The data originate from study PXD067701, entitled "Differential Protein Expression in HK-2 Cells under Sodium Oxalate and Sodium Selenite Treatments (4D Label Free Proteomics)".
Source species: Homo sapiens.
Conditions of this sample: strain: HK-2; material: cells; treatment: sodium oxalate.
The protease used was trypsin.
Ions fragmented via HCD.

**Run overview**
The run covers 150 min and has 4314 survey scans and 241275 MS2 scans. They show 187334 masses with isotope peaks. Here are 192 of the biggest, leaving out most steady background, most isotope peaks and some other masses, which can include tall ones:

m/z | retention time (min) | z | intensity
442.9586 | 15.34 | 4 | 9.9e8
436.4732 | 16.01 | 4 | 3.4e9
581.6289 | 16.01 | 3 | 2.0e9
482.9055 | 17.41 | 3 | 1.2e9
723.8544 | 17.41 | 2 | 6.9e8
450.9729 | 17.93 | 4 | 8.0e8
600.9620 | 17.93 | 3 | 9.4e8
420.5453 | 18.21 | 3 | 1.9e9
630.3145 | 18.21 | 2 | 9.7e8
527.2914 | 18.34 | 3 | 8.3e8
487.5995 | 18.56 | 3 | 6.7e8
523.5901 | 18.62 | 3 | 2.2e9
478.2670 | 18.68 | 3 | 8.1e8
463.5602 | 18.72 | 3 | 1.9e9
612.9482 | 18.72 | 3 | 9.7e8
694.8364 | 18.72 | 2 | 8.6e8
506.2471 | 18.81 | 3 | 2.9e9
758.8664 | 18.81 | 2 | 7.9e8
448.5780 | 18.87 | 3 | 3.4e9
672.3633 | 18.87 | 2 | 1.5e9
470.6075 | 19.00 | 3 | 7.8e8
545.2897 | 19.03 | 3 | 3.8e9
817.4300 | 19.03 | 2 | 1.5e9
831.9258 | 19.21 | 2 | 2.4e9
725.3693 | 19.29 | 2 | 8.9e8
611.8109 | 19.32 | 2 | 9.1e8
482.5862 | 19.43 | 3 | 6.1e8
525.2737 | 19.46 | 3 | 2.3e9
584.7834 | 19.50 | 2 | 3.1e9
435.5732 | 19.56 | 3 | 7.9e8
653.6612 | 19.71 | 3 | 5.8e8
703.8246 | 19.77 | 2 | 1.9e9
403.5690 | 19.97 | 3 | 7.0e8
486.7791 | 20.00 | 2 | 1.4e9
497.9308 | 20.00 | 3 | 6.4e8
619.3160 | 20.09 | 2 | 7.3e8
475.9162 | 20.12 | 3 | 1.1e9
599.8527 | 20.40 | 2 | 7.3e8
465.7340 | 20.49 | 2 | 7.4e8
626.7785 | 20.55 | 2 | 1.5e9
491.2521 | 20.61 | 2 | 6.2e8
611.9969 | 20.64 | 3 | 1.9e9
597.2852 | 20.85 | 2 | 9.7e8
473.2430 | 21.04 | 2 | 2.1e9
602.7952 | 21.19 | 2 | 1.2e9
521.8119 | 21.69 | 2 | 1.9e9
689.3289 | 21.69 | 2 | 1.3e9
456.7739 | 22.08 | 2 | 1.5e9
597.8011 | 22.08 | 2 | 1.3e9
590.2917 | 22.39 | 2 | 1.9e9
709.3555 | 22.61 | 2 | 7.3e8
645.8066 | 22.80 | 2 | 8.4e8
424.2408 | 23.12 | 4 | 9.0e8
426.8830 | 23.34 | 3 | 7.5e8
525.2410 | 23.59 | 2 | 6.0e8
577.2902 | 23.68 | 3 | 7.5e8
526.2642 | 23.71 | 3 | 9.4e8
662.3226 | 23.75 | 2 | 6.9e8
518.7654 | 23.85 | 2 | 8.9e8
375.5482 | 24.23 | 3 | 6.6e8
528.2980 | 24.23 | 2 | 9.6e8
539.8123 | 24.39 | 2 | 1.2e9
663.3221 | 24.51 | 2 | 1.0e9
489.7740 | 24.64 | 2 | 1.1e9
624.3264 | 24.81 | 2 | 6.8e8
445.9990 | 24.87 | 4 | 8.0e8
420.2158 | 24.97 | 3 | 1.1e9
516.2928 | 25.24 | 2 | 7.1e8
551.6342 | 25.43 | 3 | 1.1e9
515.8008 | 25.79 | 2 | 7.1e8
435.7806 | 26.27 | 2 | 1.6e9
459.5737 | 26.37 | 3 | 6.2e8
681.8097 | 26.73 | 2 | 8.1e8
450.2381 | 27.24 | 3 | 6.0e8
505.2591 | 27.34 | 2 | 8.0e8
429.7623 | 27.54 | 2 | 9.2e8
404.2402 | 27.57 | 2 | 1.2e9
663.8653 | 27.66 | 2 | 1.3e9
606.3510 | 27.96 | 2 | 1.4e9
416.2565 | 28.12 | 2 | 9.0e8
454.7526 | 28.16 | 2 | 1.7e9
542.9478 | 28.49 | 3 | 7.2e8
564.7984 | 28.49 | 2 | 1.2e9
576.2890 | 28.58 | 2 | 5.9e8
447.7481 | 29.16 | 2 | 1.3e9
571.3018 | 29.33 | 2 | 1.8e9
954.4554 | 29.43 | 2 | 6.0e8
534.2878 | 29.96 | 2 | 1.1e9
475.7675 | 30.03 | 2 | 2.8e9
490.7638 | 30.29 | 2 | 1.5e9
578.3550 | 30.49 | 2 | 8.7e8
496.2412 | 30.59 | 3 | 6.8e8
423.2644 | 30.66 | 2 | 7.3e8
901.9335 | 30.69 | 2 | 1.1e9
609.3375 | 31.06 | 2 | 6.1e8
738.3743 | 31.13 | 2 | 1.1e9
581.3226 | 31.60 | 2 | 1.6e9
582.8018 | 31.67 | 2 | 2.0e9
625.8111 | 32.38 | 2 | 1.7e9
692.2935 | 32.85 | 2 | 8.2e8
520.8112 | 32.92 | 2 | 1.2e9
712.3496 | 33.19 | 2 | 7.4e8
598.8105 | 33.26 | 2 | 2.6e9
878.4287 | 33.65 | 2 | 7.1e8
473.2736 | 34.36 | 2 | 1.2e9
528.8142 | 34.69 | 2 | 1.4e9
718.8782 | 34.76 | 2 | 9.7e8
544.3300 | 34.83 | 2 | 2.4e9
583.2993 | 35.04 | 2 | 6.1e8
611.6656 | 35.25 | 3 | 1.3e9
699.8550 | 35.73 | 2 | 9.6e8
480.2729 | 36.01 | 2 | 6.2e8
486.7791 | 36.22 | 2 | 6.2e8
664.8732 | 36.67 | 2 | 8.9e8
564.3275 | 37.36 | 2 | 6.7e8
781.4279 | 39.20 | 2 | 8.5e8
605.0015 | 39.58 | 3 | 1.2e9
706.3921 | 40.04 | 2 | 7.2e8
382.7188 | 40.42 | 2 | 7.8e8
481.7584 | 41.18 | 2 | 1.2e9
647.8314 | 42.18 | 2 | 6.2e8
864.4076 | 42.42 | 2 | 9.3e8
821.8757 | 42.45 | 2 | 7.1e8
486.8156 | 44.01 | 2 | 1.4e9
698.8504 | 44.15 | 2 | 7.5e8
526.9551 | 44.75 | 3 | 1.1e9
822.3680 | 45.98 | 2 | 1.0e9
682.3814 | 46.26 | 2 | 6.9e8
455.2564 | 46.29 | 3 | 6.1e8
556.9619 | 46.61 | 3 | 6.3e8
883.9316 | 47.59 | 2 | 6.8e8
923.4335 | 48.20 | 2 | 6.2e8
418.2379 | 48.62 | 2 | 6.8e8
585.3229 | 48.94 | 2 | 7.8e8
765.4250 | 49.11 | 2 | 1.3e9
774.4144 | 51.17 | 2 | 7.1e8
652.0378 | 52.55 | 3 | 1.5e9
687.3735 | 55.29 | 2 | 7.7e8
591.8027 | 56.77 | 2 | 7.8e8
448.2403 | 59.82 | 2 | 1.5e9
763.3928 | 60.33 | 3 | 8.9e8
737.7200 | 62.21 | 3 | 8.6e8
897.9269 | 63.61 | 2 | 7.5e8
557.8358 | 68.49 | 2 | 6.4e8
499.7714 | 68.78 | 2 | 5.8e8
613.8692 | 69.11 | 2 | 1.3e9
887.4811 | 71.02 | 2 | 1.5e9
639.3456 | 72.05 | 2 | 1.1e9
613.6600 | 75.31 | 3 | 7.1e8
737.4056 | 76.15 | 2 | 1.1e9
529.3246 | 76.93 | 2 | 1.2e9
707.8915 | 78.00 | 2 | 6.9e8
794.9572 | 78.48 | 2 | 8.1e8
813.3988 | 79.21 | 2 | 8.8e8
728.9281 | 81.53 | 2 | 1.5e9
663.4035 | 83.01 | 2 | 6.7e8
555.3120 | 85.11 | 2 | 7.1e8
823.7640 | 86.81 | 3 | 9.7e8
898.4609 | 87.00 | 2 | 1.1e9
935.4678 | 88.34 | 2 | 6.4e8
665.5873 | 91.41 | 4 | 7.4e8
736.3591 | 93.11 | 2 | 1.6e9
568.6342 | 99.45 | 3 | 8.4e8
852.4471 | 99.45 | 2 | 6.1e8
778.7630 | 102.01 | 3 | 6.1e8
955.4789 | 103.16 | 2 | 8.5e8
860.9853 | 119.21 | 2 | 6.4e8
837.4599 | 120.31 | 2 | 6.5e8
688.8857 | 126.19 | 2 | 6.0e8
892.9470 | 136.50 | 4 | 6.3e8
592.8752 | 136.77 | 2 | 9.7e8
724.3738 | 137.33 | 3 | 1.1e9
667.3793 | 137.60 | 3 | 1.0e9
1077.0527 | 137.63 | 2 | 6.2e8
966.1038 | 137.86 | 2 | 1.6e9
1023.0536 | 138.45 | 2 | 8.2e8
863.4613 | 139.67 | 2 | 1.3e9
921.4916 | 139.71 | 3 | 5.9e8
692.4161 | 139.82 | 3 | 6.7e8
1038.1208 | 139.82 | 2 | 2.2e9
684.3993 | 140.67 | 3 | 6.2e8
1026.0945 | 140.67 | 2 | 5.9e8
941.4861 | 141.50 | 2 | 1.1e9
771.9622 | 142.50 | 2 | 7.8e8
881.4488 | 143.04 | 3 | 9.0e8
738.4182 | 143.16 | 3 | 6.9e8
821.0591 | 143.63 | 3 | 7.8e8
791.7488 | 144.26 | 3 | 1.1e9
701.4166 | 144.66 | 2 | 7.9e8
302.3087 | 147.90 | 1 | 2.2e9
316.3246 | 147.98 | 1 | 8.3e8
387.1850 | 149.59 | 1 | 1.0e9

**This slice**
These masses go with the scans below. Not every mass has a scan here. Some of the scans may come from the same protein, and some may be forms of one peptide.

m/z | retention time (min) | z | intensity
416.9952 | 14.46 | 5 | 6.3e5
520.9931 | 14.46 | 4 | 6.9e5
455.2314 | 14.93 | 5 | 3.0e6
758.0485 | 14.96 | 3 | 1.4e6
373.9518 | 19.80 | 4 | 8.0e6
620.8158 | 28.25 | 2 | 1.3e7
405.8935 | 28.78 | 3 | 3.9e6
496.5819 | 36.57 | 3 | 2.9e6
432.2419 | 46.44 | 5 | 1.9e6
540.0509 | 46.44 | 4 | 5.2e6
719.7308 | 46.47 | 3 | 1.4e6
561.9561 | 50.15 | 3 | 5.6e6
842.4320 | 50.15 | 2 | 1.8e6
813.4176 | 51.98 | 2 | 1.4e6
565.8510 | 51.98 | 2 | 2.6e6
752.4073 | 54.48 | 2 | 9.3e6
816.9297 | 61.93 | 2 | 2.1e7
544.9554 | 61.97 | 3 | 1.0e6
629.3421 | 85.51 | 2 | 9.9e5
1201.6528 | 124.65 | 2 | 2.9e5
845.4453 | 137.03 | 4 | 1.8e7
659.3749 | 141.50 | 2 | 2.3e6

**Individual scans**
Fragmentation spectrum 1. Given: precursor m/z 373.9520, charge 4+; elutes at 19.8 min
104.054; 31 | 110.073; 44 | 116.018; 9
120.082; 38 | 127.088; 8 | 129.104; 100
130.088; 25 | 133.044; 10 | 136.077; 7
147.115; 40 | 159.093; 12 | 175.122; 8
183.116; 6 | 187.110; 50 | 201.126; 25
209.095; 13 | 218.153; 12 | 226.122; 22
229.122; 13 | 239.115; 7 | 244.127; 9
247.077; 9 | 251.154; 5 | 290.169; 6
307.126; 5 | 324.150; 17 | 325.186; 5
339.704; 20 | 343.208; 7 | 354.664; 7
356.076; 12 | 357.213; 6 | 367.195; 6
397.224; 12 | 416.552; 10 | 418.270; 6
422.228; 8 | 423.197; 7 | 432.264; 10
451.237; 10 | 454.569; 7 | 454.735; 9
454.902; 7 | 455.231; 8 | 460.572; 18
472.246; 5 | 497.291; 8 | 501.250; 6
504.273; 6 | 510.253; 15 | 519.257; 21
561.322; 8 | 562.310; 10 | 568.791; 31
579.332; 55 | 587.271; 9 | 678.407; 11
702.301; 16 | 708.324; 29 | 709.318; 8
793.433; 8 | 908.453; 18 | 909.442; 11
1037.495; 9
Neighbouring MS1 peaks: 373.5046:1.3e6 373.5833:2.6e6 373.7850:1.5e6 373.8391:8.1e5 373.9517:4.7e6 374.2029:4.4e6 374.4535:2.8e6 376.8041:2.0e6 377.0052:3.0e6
Suggested sequence: KDLVEGFTDAEIR [85%]
Source protein: Chromodomain-helicase-DNA-binding protein 2 (CHD2, O14647)
Interpreted peaks: 120.082 imm(F) | 175.122 y1 | 226.122 b2-H2O | 244.127 b2 | 357.213 b3 | 454.735 y8 2+ | 510.253 y9-H2O 2+ | 519.257 y9 2+ | 568.791 y10 2+ | 908.453 y8 | 1037.495 y9

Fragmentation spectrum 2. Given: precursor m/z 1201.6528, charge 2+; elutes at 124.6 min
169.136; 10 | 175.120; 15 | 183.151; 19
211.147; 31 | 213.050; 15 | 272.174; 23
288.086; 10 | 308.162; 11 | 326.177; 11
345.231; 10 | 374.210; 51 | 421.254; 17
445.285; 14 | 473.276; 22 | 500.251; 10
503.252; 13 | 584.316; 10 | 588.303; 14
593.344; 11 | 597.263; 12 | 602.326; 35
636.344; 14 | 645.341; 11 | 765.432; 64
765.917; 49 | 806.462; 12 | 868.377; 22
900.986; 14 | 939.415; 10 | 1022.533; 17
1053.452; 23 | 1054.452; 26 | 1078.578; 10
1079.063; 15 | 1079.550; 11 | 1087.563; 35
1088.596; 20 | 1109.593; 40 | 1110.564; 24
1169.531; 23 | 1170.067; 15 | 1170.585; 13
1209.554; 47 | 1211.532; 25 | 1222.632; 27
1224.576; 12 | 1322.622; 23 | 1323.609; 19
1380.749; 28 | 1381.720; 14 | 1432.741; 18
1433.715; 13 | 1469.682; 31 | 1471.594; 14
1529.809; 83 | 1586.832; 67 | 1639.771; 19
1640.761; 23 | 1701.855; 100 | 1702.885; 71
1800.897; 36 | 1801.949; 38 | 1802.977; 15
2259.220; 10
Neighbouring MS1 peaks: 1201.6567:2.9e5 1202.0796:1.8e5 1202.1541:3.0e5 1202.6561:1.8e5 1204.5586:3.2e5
Suggested sequence: EVPLYVN[Deamidated]GPPIISSEAVQYAVR [90%]
Source protein: Kin of IRRE-like protein 1 (KIRREL1, Q96J84)
Interpreted peaks: 175.120 y1 | 308.162 b3-H2O | 326.177 b3 | 345.231 y3 | 374.210 internal-PLY | 421.254 b4-H2O | 473.276 internal-VPLY | 584.316 b5-H2O | 588.303 internal-PLYVN[Deamidated] | 602.326 b5 | 636.344 y5 | 765.432 y14 2+ | 806.462 y7 | 900.986 y17 2+ | 1022.533 y9 | 1078.578 y20-H2O 2+ | 1079.063 y20-NH3 2+ | 1087.563 y20 2+ | 1222.632 y11 | 1380.749 b13 | 1529.809 y14 | 1586.832 y15 | 1701.855 y16

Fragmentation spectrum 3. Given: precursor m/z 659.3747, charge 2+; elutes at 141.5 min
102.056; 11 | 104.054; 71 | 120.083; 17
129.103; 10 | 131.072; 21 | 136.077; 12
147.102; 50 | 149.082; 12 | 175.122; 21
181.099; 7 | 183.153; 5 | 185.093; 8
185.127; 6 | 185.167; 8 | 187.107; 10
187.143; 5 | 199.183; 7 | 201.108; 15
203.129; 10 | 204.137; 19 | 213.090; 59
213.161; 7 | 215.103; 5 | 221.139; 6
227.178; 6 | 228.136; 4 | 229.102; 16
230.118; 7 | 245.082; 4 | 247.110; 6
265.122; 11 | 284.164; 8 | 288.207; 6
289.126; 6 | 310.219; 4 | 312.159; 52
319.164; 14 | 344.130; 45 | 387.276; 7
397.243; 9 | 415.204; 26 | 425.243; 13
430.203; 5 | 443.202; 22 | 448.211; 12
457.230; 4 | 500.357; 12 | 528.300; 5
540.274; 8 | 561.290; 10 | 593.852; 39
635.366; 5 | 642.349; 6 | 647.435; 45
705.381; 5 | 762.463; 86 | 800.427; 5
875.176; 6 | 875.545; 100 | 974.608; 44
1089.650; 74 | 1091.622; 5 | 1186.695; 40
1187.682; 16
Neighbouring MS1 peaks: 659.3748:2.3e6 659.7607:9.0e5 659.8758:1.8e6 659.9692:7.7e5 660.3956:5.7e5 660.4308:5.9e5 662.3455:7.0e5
Suggested sequence: MPDVIDFLVLR [99%]
Source protein: PH-interacting protein (PHIP, Q8WWQ0) (or a close relative)
Interpreted peaks: 104.054 imm(M) | 120.083 imm(F) | 175.122 y1 | 185.093 internal-PD-CO | 185.167 internal-VI-CO | 201.108 a2 | 213.090 internal-PD | 213.161 internal-VI | 229.102 b2 | 288.207 y2 | 312.159 internal-PDV | 344.130 b3 | 387.276 y3 | 415.204 a4 | 425.243 internal-PDVI | 443.202 b4 | 500.357 y4 | 540.274 internal-PDVID | 593.852 y10 2+ | 647.435 y5 | 762.463 y6 | 875.545 y7 | 974.608 y8 | 1089.650 y9 | 1186.695 y10

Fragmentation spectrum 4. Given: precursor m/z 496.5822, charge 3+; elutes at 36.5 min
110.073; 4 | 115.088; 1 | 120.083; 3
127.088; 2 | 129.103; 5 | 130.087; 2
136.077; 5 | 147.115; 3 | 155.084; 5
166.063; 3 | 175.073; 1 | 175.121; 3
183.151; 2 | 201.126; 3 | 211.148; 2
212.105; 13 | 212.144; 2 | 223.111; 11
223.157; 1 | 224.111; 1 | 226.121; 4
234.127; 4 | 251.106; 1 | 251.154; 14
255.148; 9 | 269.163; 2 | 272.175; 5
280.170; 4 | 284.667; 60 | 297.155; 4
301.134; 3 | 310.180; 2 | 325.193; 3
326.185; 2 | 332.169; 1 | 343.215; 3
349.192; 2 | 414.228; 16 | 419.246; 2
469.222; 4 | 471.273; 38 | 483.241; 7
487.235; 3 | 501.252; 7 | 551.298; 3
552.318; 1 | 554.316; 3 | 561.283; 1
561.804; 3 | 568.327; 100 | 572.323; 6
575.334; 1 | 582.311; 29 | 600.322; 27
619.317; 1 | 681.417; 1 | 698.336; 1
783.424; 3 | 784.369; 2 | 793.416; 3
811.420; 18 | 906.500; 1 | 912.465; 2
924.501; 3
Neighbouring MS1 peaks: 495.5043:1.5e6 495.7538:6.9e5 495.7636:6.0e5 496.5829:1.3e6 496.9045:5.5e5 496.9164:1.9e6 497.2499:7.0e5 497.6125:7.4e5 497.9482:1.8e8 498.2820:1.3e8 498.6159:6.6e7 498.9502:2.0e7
Suggested sequence: SYDPLKMDEVYK [85%]
Source protein: 5'-nucleotidase (NT5E, P21589)
Interpreted peaks: 129.103 y1-H2O | 130.087 y1-NH3 | 136.077 imm(Y) | 147.115 y1 | 223.111 a2 | 251.106 b2 | 310.180 y2 | 561.804 y9 2+ | 619.317 y10 2+ | 784.369 y6 | 912.465 y7

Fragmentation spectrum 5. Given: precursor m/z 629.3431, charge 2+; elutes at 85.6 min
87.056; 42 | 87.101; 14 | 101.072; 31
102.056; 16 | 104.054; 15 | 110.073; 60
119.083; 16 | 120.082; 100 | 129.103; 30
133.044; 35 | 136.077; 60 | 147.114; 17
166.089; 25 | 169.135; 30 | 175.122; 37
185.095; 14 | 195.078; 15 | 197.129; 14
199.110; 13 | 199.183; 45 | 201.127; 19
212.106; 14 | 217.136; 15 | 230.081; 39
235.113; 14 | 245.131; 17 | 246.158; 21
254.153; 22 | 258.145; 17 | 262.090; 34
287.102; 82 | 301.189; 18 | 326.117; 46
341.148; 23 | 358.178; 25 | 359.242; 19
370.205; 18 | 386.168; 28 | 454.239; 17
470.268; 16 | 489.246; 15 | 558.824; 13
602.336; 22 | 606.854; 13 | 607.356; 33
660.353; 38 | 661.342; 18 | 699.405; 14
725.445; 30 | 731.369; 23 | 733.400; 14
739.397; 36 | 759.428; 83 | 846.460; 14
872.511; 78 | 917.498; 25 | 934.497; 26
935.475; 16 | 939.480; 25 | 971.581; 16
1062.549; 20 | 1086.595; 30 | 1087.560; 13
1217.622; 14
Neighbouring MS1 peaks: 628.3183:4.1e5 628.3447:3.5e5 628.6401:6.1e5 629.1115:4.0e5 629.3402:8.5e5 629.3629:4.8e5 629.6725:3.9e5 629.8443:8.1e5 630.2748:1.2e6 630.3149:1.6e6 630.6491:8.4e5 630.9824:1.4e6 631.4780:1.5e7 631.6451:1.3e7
Suggested sequence: DGNVIVWDLAR [99%]
Source protein: PH-interacting protein (PHIP, Q8WWQ0)
Interpreted peaks: 87.056 imm(N) | 175.122 y1 | 246.158 y2 | 287.102 b3 | 358.178 a4 | 359.242 y3 | 386.168 b4 | 660.353 y5 | 759.428 y6 | 872.511 y7 | 971.581 y8

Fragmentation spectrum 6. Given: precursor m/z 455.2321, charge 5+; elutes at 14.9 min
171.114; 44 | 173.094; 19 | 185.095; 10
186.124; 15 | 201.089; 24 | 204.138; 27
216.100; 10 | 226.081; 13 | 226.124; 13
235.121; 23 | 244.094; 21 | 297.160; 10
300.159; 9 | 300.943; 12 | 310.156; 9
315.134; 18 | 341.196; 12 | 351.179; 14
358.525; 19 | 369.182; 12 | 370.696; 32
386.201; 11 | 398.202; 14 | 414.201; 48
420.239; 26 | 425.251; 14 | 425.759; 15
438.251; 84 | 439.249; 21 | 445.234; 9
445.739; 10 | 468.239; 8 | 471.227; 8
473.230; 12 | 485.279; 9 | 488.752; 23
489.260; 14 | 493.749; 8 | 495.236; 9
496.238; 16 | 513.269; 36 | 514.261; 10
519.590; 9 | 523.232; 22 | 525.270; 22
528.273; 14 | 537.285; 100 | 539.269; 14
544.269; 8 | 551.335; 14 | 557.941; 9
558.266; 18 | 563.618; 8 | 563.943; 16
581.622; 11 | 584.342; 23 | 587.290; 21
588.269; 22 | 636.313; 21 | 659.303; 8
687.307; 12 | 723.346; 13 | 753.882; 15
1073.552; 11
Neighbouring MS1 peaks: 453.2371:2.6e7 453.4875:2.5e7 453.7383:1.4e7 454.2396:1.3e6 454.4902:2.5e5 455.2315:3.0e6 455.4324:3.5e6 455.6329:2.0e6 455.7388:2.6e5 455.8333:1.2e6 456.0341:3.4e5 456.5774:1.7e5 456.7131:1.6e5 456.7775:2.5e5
Suggested sequence: VAENVADKNEEPSSNHIPHGK [99%]
Source protein: Protein GOLM2 (GOLM2, Q6P4E1)
Interpreted peaks: 171.114 b2 | 173.094 internal-AE-CO | 185.095 internal-PS | 186.124 y2-H2O | 201.089 internal-AE | 204.138 y2 | 216.100 internal-EN-CO | 235.121 internal-PH | 244.094 internal-EN | 297.160 y8 3+ | 300.159 b3 | 315.134 internal-AEN | 341.196 y3 | 358.525 y10 3+ | 414.201 b4 | 420.239 y4-H2O | 438.251 y4 | 445.234 y8 2+ | 445.739 y8 2+ M+1 | 485.279 a5 | 488.752 y9 2+ | 496.238 b5-NH3 | 513.269 b5 | 523.232 internal-PSSNH | 525.270 y14 3+ | 528.273 y10-H2O 2+ | 537.285 y10 2+ | 551.335 y5 | 563.618 y15 3+ | 587.290 y16 3+ | 636.313 internal-PSSNHI | 723.346 y13 2+ | 1073.552 y10

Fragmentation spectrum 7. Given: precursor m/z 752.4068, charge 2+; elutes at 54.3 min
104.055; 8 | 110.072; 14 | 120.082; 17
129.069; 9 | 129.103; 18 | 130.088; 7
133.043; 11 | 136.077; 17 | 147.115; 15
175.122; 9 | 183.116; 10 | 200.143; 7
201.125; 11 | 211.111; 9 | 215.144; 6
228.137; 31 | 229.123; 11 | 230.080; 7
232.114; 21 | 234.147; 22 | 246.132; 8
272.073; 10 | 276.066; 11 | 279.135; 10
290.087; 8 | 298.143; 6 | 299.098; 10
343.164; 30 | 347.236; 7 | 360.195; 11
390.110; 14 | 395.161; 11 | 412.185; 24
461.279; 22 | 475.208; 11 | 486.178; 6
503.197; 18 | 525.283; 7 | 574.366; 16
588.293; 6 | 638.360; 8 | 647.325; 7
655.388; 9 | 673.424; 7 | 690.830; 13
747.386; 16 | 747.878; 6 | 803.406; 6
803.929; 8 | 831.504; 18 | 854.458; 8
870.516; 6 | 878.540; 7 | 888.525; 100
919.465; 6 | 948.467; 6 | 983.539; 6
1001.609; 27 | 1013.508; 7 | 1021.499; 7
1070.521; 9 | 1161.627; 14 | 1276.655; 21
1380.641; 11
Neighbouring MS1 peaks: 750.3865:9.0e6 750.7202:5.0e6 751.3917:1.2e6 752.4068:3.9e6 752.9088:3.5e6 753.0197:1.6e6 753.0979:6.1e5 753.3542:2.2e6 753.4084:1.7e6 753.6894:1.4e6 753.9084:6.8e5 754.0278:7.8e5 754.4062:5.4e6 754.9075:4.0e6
Suggested sequence: INDC[Carbamidomethyl]IGGTVLNISK [99%]
Source protein: Ribosomal L1 domain-containing protein 1 (RSL1D1, O76021)
Interpreted peaks: 129.103 y1-H2O | 130.088 y1-NH3 | 133.043 imm(C(cam)) | 147.115 y1 | 183.116 internal-TV-H2O | 200.143 a2 | 201.125 internal-TV | 211.111 b2-NH3 | 228.137 b2 | 230.080 internal-ND | 234.147 y2 | 276.066 internal-DC[Carbamidomethyl] | 343.164 b3 | 347.236 y3 | 390.110 internal-NDC[Carbamidomethyl] | 461.279 y4 | 503.197 b4 | 574.366 y5 | 673.424 y6 | 831.504 y8 | 870.516 y9-H2O | 888.525 y9 | 1001.609 y10

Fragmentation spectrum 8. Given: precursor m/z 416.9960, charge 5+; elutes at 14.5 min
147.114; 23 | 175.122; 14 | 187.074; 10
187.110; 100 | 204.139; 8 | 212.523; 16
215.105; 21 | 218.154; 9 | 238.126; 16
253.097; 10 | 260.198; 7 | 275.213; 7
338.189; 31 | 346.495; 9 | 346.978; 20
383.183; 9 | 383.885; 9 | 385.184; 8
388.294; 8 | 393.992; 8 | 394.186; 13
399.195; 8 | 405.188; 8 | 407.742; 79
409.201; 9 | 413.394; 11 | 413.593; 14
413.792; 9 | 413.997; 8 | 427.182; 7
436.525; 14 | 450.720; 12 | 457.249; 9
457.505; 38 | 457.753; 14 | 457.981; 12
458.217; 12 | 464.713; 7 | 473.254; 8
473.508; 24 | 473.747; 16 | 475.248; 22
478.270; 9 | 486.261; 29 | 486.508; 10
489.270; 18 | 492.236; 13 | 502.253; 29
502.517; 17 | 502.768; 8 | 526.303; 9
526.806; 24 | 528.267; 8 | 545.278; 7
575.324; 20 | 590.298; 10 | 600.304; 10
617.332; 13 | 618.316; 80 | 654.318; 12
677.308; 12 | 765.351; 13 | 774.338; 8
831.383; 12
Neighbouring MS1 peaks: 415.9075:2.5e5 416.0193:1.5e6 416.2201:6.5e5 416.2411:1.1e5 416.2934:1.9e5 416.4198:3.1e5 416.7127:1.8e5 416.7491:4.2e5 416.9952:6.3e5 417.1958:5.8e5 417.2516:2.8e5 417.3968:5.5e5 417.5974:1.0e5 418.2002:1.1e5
Suggested sequence: DHRPAMGYHGQGPSDHYR [99%]
Source protein: Chromodomain-helicase-DNA-binding protein 2 (CHD2, O14647)
Interpreted peaks: 175.122 y1 | 238.126 y3 2+ | 253.097 b2 | 338.189 y2 | 383.183 b7 2+ | 385.184 y10 3+ | 409.201 b3 | 413.394 precursor-H2O 5+ | 413.593 precursor-NH3 5+ | 413.792 precursor-NH3 5+ M+1 | 413.997 precursor-NH3 5+ M+2 | 436.525 b12 3+ | 458.217 y3-NH3 | 464.713 b8 2+ | 475.248 y3 | 677.308 y5 | 765.351 b7 | 831.383 y7

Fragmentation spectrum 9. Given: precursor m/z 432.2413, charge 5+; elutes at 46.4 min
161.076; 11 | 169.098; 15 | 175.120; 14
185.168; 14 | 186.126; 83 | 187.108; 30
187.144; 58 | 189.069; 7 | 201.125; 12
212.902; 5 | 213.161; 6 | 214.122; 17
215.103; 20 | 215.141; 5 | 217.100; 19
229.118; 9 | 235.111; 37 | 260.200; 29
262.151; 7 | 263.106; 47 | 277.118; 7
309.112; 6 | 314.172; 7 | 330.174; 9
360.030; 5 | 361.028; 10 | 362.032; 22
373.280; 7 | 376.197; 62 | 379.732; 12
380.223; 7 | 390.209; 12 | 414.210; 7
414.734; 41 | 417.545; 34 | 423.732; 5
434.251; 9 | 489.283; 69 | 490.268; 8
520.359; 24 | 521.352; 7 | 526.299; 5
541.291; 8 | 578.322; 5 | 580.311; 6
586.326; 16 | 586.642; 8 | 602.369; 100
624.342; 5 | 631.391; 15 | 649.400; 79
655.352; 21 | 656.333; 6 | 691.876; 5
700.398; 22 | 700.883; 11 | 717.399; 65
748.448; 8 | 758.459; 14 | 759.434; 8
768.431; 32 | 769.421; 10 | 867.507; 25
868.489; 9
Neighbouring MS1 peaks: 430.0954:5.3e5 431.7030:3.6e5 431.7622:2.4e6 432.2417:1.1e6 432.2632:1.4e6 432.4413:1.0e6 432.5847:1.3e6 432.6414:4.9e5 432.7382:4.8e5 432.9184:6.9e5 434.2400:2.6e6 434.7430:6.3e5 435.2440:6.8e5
Suggested sequence: LSTALAATTHPGPQQPPVGASR [90%]
Source protein: von Willebrand factor C and EGF domain-containing protein (VWCE, Q96DN2)
Interpreted peaks: 175.120 y1 | 201.125 b2 | 262.151 y2 | 390.209 y4 | 489.283 y5 | 586.326 y6 | 655.352 y13-H2O 2+

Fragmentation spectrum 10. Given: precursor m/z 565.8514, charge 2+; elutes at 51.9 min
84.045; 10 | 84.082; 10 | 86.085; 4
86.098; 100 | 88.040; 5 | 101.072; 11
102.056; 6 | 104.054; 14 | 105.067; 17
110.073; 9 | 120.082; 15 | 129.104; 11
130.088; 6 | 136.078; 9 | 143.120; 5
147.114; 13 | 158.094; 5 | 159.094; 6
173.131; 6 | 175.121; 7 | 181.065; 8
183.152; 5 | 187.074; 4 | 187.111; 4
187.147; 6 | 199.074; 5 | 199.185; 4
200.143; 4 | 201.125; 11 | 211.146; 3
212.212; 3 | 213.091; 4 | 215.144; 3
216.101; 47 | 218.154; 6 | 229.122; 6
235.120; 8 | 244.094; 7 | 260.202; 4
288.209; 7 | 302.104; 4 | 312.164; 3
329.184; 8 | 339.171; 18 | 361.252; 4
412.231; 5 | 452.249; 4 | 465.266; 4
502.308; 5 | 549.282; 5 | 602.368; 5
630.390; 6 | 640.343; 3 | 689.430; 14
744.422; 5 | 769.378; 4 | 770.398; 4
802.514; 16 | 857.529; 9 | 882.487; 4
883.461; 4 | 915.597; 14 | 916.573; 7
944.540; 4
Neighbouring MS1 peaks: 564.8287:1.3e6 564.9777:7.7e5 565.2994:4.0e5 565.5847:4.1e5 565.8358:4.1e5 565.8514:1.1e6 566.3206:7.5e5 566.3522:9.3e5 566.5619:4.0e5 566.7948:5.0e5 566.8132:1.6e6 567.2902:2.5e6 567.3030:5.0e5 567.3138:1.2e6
Suggested sequence: SQIISLQTLK [99%]
Source protein: Ribosomal L1 domain-containing protein 1 (RSL1D1, O76021)
Interpreted peaks: 84.045 imm(Q-NH3) | 84.082 imm(K-NH3) | 86.098 imm(L/I) | 101.072 imm(Q) | 129.104 y1-H2O | 130.088 y1-NH3 | 147.114 y1 | 173.131 internal-IS-CO | 187.147 internal-TL-CO | 199.074 b2-NH3 | 201.125 internal-IS | 215.144 internal-TL | 216.101 b2 | 260.202 y2 | 312.164 b3-NH3 | 329.184 b3 | 361.252 y3 | 689.430 y6 | 802.514 y7 | 915.597 y8

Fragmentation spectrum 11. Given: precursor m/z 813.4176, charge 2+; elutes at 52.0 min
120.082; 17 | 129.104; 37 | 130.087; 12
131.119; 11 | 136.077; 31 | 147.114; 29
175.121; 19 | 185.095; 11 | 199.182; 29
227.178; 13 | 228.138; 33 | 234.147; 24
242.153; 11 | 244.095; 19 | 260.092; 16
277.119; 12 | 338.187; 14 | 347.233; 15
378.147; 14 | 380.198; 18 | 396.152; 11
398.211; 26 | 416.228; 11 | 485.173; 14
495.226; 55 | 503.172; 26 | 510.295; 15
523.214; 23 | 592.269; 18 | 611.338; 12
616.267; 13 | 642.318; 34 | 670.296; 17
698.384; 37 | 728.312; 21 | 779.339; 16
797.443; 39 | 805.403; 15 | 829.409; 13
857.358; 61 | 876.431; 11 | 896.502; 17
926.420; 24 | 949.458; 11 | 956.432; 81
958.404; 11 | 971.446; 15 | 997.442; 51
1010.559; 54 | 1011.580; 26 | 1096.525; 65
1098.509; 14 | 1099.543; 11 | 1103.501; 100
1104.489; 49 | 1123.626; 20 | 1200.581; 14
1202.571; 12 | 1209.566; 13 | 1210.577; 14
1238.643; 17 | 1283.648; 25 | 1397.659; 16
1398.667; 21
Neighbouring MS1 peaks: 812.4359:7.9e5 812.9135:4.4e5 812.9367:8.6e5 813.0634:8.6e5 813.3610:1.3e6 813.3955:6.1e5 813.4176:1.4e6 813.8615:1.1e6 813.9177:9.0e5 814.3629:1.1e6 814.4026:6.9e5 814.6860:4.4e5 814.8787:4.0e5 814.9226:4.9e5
Suggested sequence: SGDQDINVVSTYISK [99%]
Source protein: 5'-nucleotidase (NT5E, P21589)
Interpreted peaks: 129.104 y1-H2O | 130.087 y1-NH3 | 136.077 imm(Y) | 147.114 y1 | 234.147 y2 | 260.092 b3 | 347.233 y3 | 485.173 b5-H2O | 503.172 b5 | 510.295 y4 | 611.338 y5 | 616.267 b6 | 698.384 y6 | 797.443 y7 | 896.502 y8 | 997.442 b10-H2O | 1010.559 y9 | 1098.509 b11-H2O | 1123.626 y10 | 1238.643 y11

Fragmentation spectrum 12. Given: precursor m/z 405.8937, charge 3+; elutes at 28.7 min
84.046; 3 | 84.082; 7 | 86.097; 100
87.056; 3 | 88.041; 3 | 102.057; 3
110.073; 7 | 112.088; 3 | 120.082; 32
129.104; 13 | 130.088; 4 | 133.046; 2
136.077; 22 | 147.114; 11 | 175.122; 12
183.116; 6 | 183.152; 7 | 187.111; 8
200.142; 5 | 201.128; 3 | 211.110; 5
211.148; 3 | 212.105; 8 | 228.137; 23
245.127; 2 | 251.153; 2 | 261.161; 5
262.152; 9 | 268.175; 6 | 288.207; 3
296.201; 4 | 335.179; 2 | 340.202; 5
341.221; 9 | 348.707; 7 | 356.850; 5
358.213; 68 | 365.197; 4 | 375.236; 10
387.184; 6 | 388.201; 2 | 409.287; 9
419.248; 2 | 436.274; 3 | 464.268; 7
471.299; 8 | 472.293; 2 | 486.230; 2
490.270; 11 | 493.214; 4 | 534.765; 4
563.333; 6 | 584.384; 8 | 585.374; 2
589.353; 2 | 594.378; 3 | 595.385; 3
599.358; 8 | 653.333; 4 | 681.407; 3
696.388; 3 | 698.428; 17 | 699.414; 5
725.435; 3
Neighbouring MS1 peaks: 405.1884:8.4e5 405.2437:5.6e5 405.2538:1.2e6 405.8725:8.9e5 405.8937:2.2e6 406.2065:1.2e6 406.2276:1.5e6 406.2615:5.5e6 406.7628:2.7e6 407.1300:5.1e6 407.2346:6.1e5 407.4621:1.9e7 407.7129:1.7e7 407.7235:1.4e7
Suggested sequence: GGIHVVYDLSR [99%]
Source protein: 5'-nucleotidase (NT5E, P21589)
Interpreted peaks: 86.097 imm(L/I) | 87.056 a2 | 88.041 imm(D) | 110.073 imm(H) | 112.088 imm(R-NH3) | 136.077 imm(Y) | 175.122 y1 | 183.116 internal-LS-H2O | 200.142 a3 | 201.128 internal-LS | 228.137 b3 | 245.127 y2-NH3 | 251.153 internal-IH | 262.152 y2 | 358.213 y3-NH3 | 365.197 b4 | 375.236 y3 | 436.274 a5 | 464.268 b5 | 490.270 y4 | 563.333 b6 | 653.333 y5

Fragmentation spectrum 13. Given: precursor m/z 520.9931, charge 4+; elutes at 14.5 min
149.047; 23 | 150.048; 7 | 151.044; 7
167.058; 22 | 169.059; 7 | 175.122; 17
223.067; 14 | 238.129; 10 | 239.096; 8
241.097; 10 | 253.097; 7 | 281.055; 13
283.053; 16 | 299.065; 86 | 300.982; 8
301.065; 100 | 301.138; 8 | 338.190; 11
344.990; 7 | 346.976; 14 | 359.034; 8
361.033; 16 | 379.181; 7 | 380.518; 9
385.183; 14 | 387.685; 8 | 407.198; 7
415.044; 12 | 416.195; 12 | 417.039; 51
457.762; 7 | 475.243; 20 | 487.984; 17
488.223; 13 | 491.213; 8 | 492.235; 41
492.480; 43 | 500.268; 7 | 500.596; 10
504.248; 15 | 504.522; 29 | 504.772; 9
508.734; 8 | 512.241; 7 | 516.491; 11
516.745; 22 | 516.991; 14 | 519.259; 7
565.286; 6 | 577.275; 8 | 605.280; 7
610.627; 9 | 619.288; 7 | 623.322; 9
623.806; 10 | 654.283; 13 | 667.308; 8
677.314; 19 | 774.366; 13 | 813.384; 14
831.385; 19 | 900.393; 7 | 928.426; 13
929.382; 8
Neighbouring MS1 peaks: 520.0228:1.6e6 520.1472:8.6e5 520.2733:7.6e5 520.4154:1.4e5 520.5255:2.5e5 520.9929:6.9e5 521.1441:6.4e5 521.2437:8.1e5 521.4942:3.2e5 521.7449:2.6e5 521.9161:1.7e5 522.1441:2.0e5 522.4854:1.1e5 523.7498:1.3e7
The same neutral mass as scan 8, at another charge and at about the same time. The peaks in common include that scan's b2, y1, y2, y3, y3 2+, y5, y7 and y10 3+.
Suggested sequence: DHRPAMGYHGQGPSDHYR [99%]
Source protein: Chromodomain-helicase-DNA-binding protein 2 (CHD2, O14647)
Interpreted peaks: 175.122 y1 | 238.129 y3 2+ | 253.097 b2 | 338.190 y2 | 385.183 y10 3+ | 387.685 y6 2+ | 407.198 y7-H2O 2+ | 416.195 y7 2+ | 475.243 y3 | 492.235 y17 4+ | 508.734 y9 2+ | 516.491 precursor-H2O 4+ | 516.745 precursor-NH3 4+ | 516.991 precursor-NH3 4+ M+1 | 577.275 b5 | 654.283 b12 2+ | 677.314 y5 | 774.366 y6 | 813.384 y7-H2O | 831.385 y7 | 928.426 b8

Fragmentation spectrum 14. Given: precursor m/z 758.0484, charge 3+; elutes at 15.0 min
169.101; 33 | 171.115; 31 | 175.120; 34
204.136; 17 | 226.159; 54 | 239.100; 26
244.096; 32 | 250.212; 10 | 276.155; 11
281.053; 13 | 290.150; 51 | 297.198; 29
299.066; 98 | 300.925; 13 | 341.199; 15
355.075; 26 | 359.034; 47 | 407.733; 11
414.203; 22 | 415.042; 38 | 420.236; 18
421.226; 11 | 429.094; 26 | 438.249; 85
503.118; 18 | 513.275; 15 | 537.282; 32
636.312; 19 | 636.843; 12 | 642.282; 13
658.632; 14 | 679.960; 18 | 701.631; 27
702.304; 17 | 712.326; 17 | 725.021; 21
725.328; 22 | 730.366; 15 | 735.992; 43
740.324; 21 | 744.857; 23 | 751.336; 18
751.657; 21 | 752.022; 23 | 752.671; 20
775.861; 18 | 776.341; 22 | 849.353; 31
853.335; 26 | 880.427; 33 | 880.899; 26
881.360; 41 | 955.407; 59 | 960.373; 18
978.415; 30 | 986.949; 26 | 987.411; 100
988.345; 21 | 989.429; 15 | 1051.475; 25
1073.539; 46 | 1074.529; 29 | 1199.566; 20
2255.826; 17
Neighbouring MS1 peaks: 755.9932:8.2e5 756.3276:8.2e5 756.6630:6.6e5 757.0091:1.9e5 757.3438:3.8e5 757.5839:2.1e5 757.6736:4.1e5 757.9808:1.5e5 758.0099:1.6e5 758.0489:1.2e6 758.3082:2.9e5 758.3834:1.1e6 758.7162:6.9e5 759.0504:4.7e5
The same neutral mass as scan 6, in a different charge state and at about the same time. Recurring here: scan 6's b2, b4, b5, y2, y3, y4 and y10 2+.
Suggested sequence: VAENVADKNEEPSSNHIPHGK [90%]
Source protein: Protein GOLM2 (GOLM2, Q6P4E1)
Interpreted peaks: 171.115 b2 | 204.136 y2 | 341.199 y3 | 414.203 b4 | 420.236 y4-H2O | 421.226 y4-NH3 | 438.249 y4 | 513.275 b5 | 537.282 y10 2+ | 725.021 y20 3+ | 880.427 y16 2+ | 1199.566 b11

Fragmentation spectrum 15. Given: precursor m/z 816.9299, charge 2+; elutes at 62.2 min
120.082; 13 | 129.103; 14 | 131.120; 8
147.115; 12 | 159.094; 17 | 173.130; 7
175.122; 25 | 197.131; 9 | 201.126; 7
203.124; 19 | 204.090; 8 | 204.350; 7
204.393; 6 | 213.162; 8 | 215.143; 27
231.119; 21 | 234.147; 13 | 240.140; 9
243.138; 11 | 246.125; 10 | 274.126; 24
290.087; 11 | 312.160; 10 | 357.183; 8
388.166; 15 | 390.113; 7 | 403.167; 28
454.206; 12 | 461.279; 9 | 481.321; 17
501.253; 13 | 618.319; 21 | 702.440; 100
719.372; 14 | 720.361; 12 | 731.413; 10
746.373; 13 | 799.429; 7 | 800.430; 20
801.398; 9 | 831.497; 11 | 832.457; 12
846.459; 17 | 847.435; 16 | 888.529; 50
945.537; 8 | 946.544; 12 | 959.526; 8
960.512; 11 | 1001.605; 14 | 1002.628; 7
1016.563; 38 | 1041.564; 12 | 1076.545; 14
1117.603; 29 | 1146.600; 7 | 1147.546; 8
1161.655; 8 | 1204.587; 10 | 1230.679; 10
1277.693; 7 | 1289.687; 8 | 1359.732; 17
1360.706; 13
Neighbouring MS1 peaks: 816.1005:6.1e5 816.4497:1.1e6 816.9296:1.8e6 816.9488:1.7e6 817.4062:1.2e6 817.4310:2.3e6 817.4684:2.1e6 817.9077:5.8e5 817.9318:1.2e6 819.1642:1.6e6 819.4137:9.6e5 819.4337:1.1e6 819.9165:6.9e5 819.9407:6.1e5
Relative to scan 7, this peptide measures about 129.05 Da heavier. Shared peaks include scan 7's y1, y2, y4, y8, y9 and y10. Shifted by that mass: scan 7's b2 to 357.183 (b3 here).
Suggested sequence: EINDC[Carbamidomethyl]IGGTVLNISK [99%]
Source protein: Ribosomal L1 domain-containing protein 1 (RSL1D1, O76021)
Interpreted peaks: 129.103 y1-H2O | 147.115 y1 | 215.143 a2 | 234.147 y2 | 243.138 b2 | 357.183 b3 | 454.206 b4-H2O | 461.279 y4 | 831.497 y8 | 888.529 y9 | 1001.605 y10 | 1161.655 y11

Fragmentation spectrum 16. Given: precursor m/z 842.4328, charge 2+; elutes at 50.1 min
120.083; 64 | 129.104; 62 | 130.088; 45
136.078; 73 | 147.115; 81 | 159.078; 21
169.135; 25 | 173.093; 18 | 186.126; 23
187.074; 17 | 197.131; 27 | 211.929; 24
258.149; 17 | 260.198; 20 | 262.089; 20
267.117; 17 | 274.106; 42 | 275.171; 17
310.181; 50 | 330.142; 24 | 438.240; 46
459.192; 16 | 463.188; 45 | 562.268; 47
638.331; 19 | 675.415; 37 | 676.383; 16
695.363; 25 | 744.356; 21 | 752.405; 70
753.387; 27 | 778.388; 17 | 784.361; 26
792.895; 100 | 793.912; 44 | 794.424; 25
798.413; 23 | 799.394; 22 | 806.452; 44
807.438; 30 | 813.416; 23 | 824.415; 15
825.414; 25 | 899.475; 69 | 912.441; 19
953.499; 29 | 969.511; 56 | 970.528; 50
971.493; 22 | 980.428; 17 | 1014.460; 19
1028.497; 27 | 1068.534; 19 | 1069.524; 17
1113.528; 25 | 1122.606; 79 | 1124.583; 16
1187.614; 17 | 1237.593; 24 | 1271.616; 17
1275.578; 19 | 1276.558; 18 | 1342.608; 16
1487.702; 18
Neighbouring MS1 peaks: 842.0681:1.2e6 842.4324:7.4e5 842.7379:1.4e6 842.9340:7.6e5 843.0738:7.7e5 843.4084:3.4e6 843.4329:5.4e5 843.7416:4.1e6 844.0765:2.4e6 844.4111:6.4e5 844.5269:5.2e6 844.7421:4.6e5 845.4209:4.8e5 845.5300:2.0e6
Compared with scan 4, the neutral mass is about 196.13 Da heavier. The peaks in common include scan 4's y1, y2 and y6.
Suggested sequence: VPSYDPLKMDEVYK [99%]
Source protein: 5'-nucleotidase (NT5E, P21589)
Interpreted peaks: 129.104 y1-H2O | 130.088 y1-NH3 | 136.078 imm(Y) | 147.115 y1 | 169.135 a2 | 197.131 b2 | 310.181 y2 | 463.188 internal-PSYD | 744.356 y12 2+ | 784.361 y6 | 792.895 y13 2+ | 912.441 y7 | 1122.606 y9 | 1237.593 y10 | 1275.578 b11 | 1487.702 y12

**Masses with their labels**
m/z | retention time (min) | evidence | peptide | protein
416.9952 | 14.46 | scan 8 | DHRPAMGYHGQGPSDHYR | CHD2
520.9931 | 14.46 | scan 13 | DHRPAMGYHGQGPSDHYR | CHD2
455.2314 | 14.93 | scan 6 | VAENVADKNEEPSSNHIPHGK | GOLM2
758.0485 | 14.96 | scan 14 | VAENVADKNEEPSSNHIPHGK | GOLM2
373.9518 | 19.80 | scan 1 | KDLVEGFTDAEIR | CHD2
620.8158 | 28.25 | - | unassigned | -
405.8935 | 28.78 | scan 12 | GGIHVVYDLSR | NT5E
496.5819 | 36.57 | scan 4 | SYDPLKMDEVYK | NT5E
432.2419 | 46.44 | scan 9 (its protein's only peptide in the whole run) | LSTALAATTHPGPQQPPVGASR | VWCE (rests on one peptide)
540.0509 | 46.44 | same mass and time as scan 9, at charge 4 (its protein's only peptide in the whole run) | LSTALAATTHPGPQQPPVGASR | VWCE (rests on one peptide)
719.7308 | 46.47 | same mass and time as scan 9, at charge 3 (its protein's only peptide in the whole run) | LSTALAATTHPGPQQPPVGASR | VWCE (rests on one peptide)
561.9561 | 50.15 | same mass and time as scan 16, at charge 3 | VPSYDPLKMDEVYK | NT5E
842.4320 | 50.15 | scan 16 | VPSYDPLKMDEVYK | NT5E
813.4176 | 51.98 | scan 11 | SGDQDINVVSTYISK | NT5E
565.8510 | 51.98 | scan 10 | SQIISLQTLK | RSL1D1
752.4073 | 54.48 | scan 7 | INDC[Carbamidomethyl]IGGTVLNISK | RSL1D1
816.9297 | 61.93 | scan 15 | EINDC[Carbamidomethyl]IGGTVLNISK | RSL1D1
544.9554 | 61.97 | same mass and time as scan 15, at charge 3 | EINDC[Carbamidomethyl]IGGTVLNISK | RSL1D1
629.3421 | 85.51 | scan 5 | DGNVIVWDLAR | PHIP
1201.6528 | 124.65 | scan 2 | EVPLYVN[Deamidated]GPPIISSEAVQYAVR | KIRREL1
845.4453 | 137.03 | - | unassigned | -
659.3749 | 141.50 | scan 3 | MPDVIDFLVLR | PHIP (or a close relative)

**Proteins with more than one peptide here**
- Scans 1, 8 and 13: 2 peptides of Chromodomain-helicase-DNA-binding protein 2 (CHD2, O14647). These scans cover residues 1125-1137 and 1746-1763 of its 1828 residues.
- Scans 3 and 5: 2 peptides of PH-interacting protein (PHIP, Q8WWQ0). These scans cover residues 488-498 and 1045-1055 of its 1821 residues. 1 of the peptides could also come from a close relative.
- Scans 4, 11, 12 and 16: 4 peptides of 5'-nucleotidase (NT5E, P21589). These scans cover residues 453-463, 481-494 and 520-534 of its 574 residues.
- Scans 7, 10 and 15: 3 peptides of Ribosomal L1 domain-containing protein 1 (RSL1D1, O76021). These scans cover residues 127-136 and 193-207 of its 490 residues.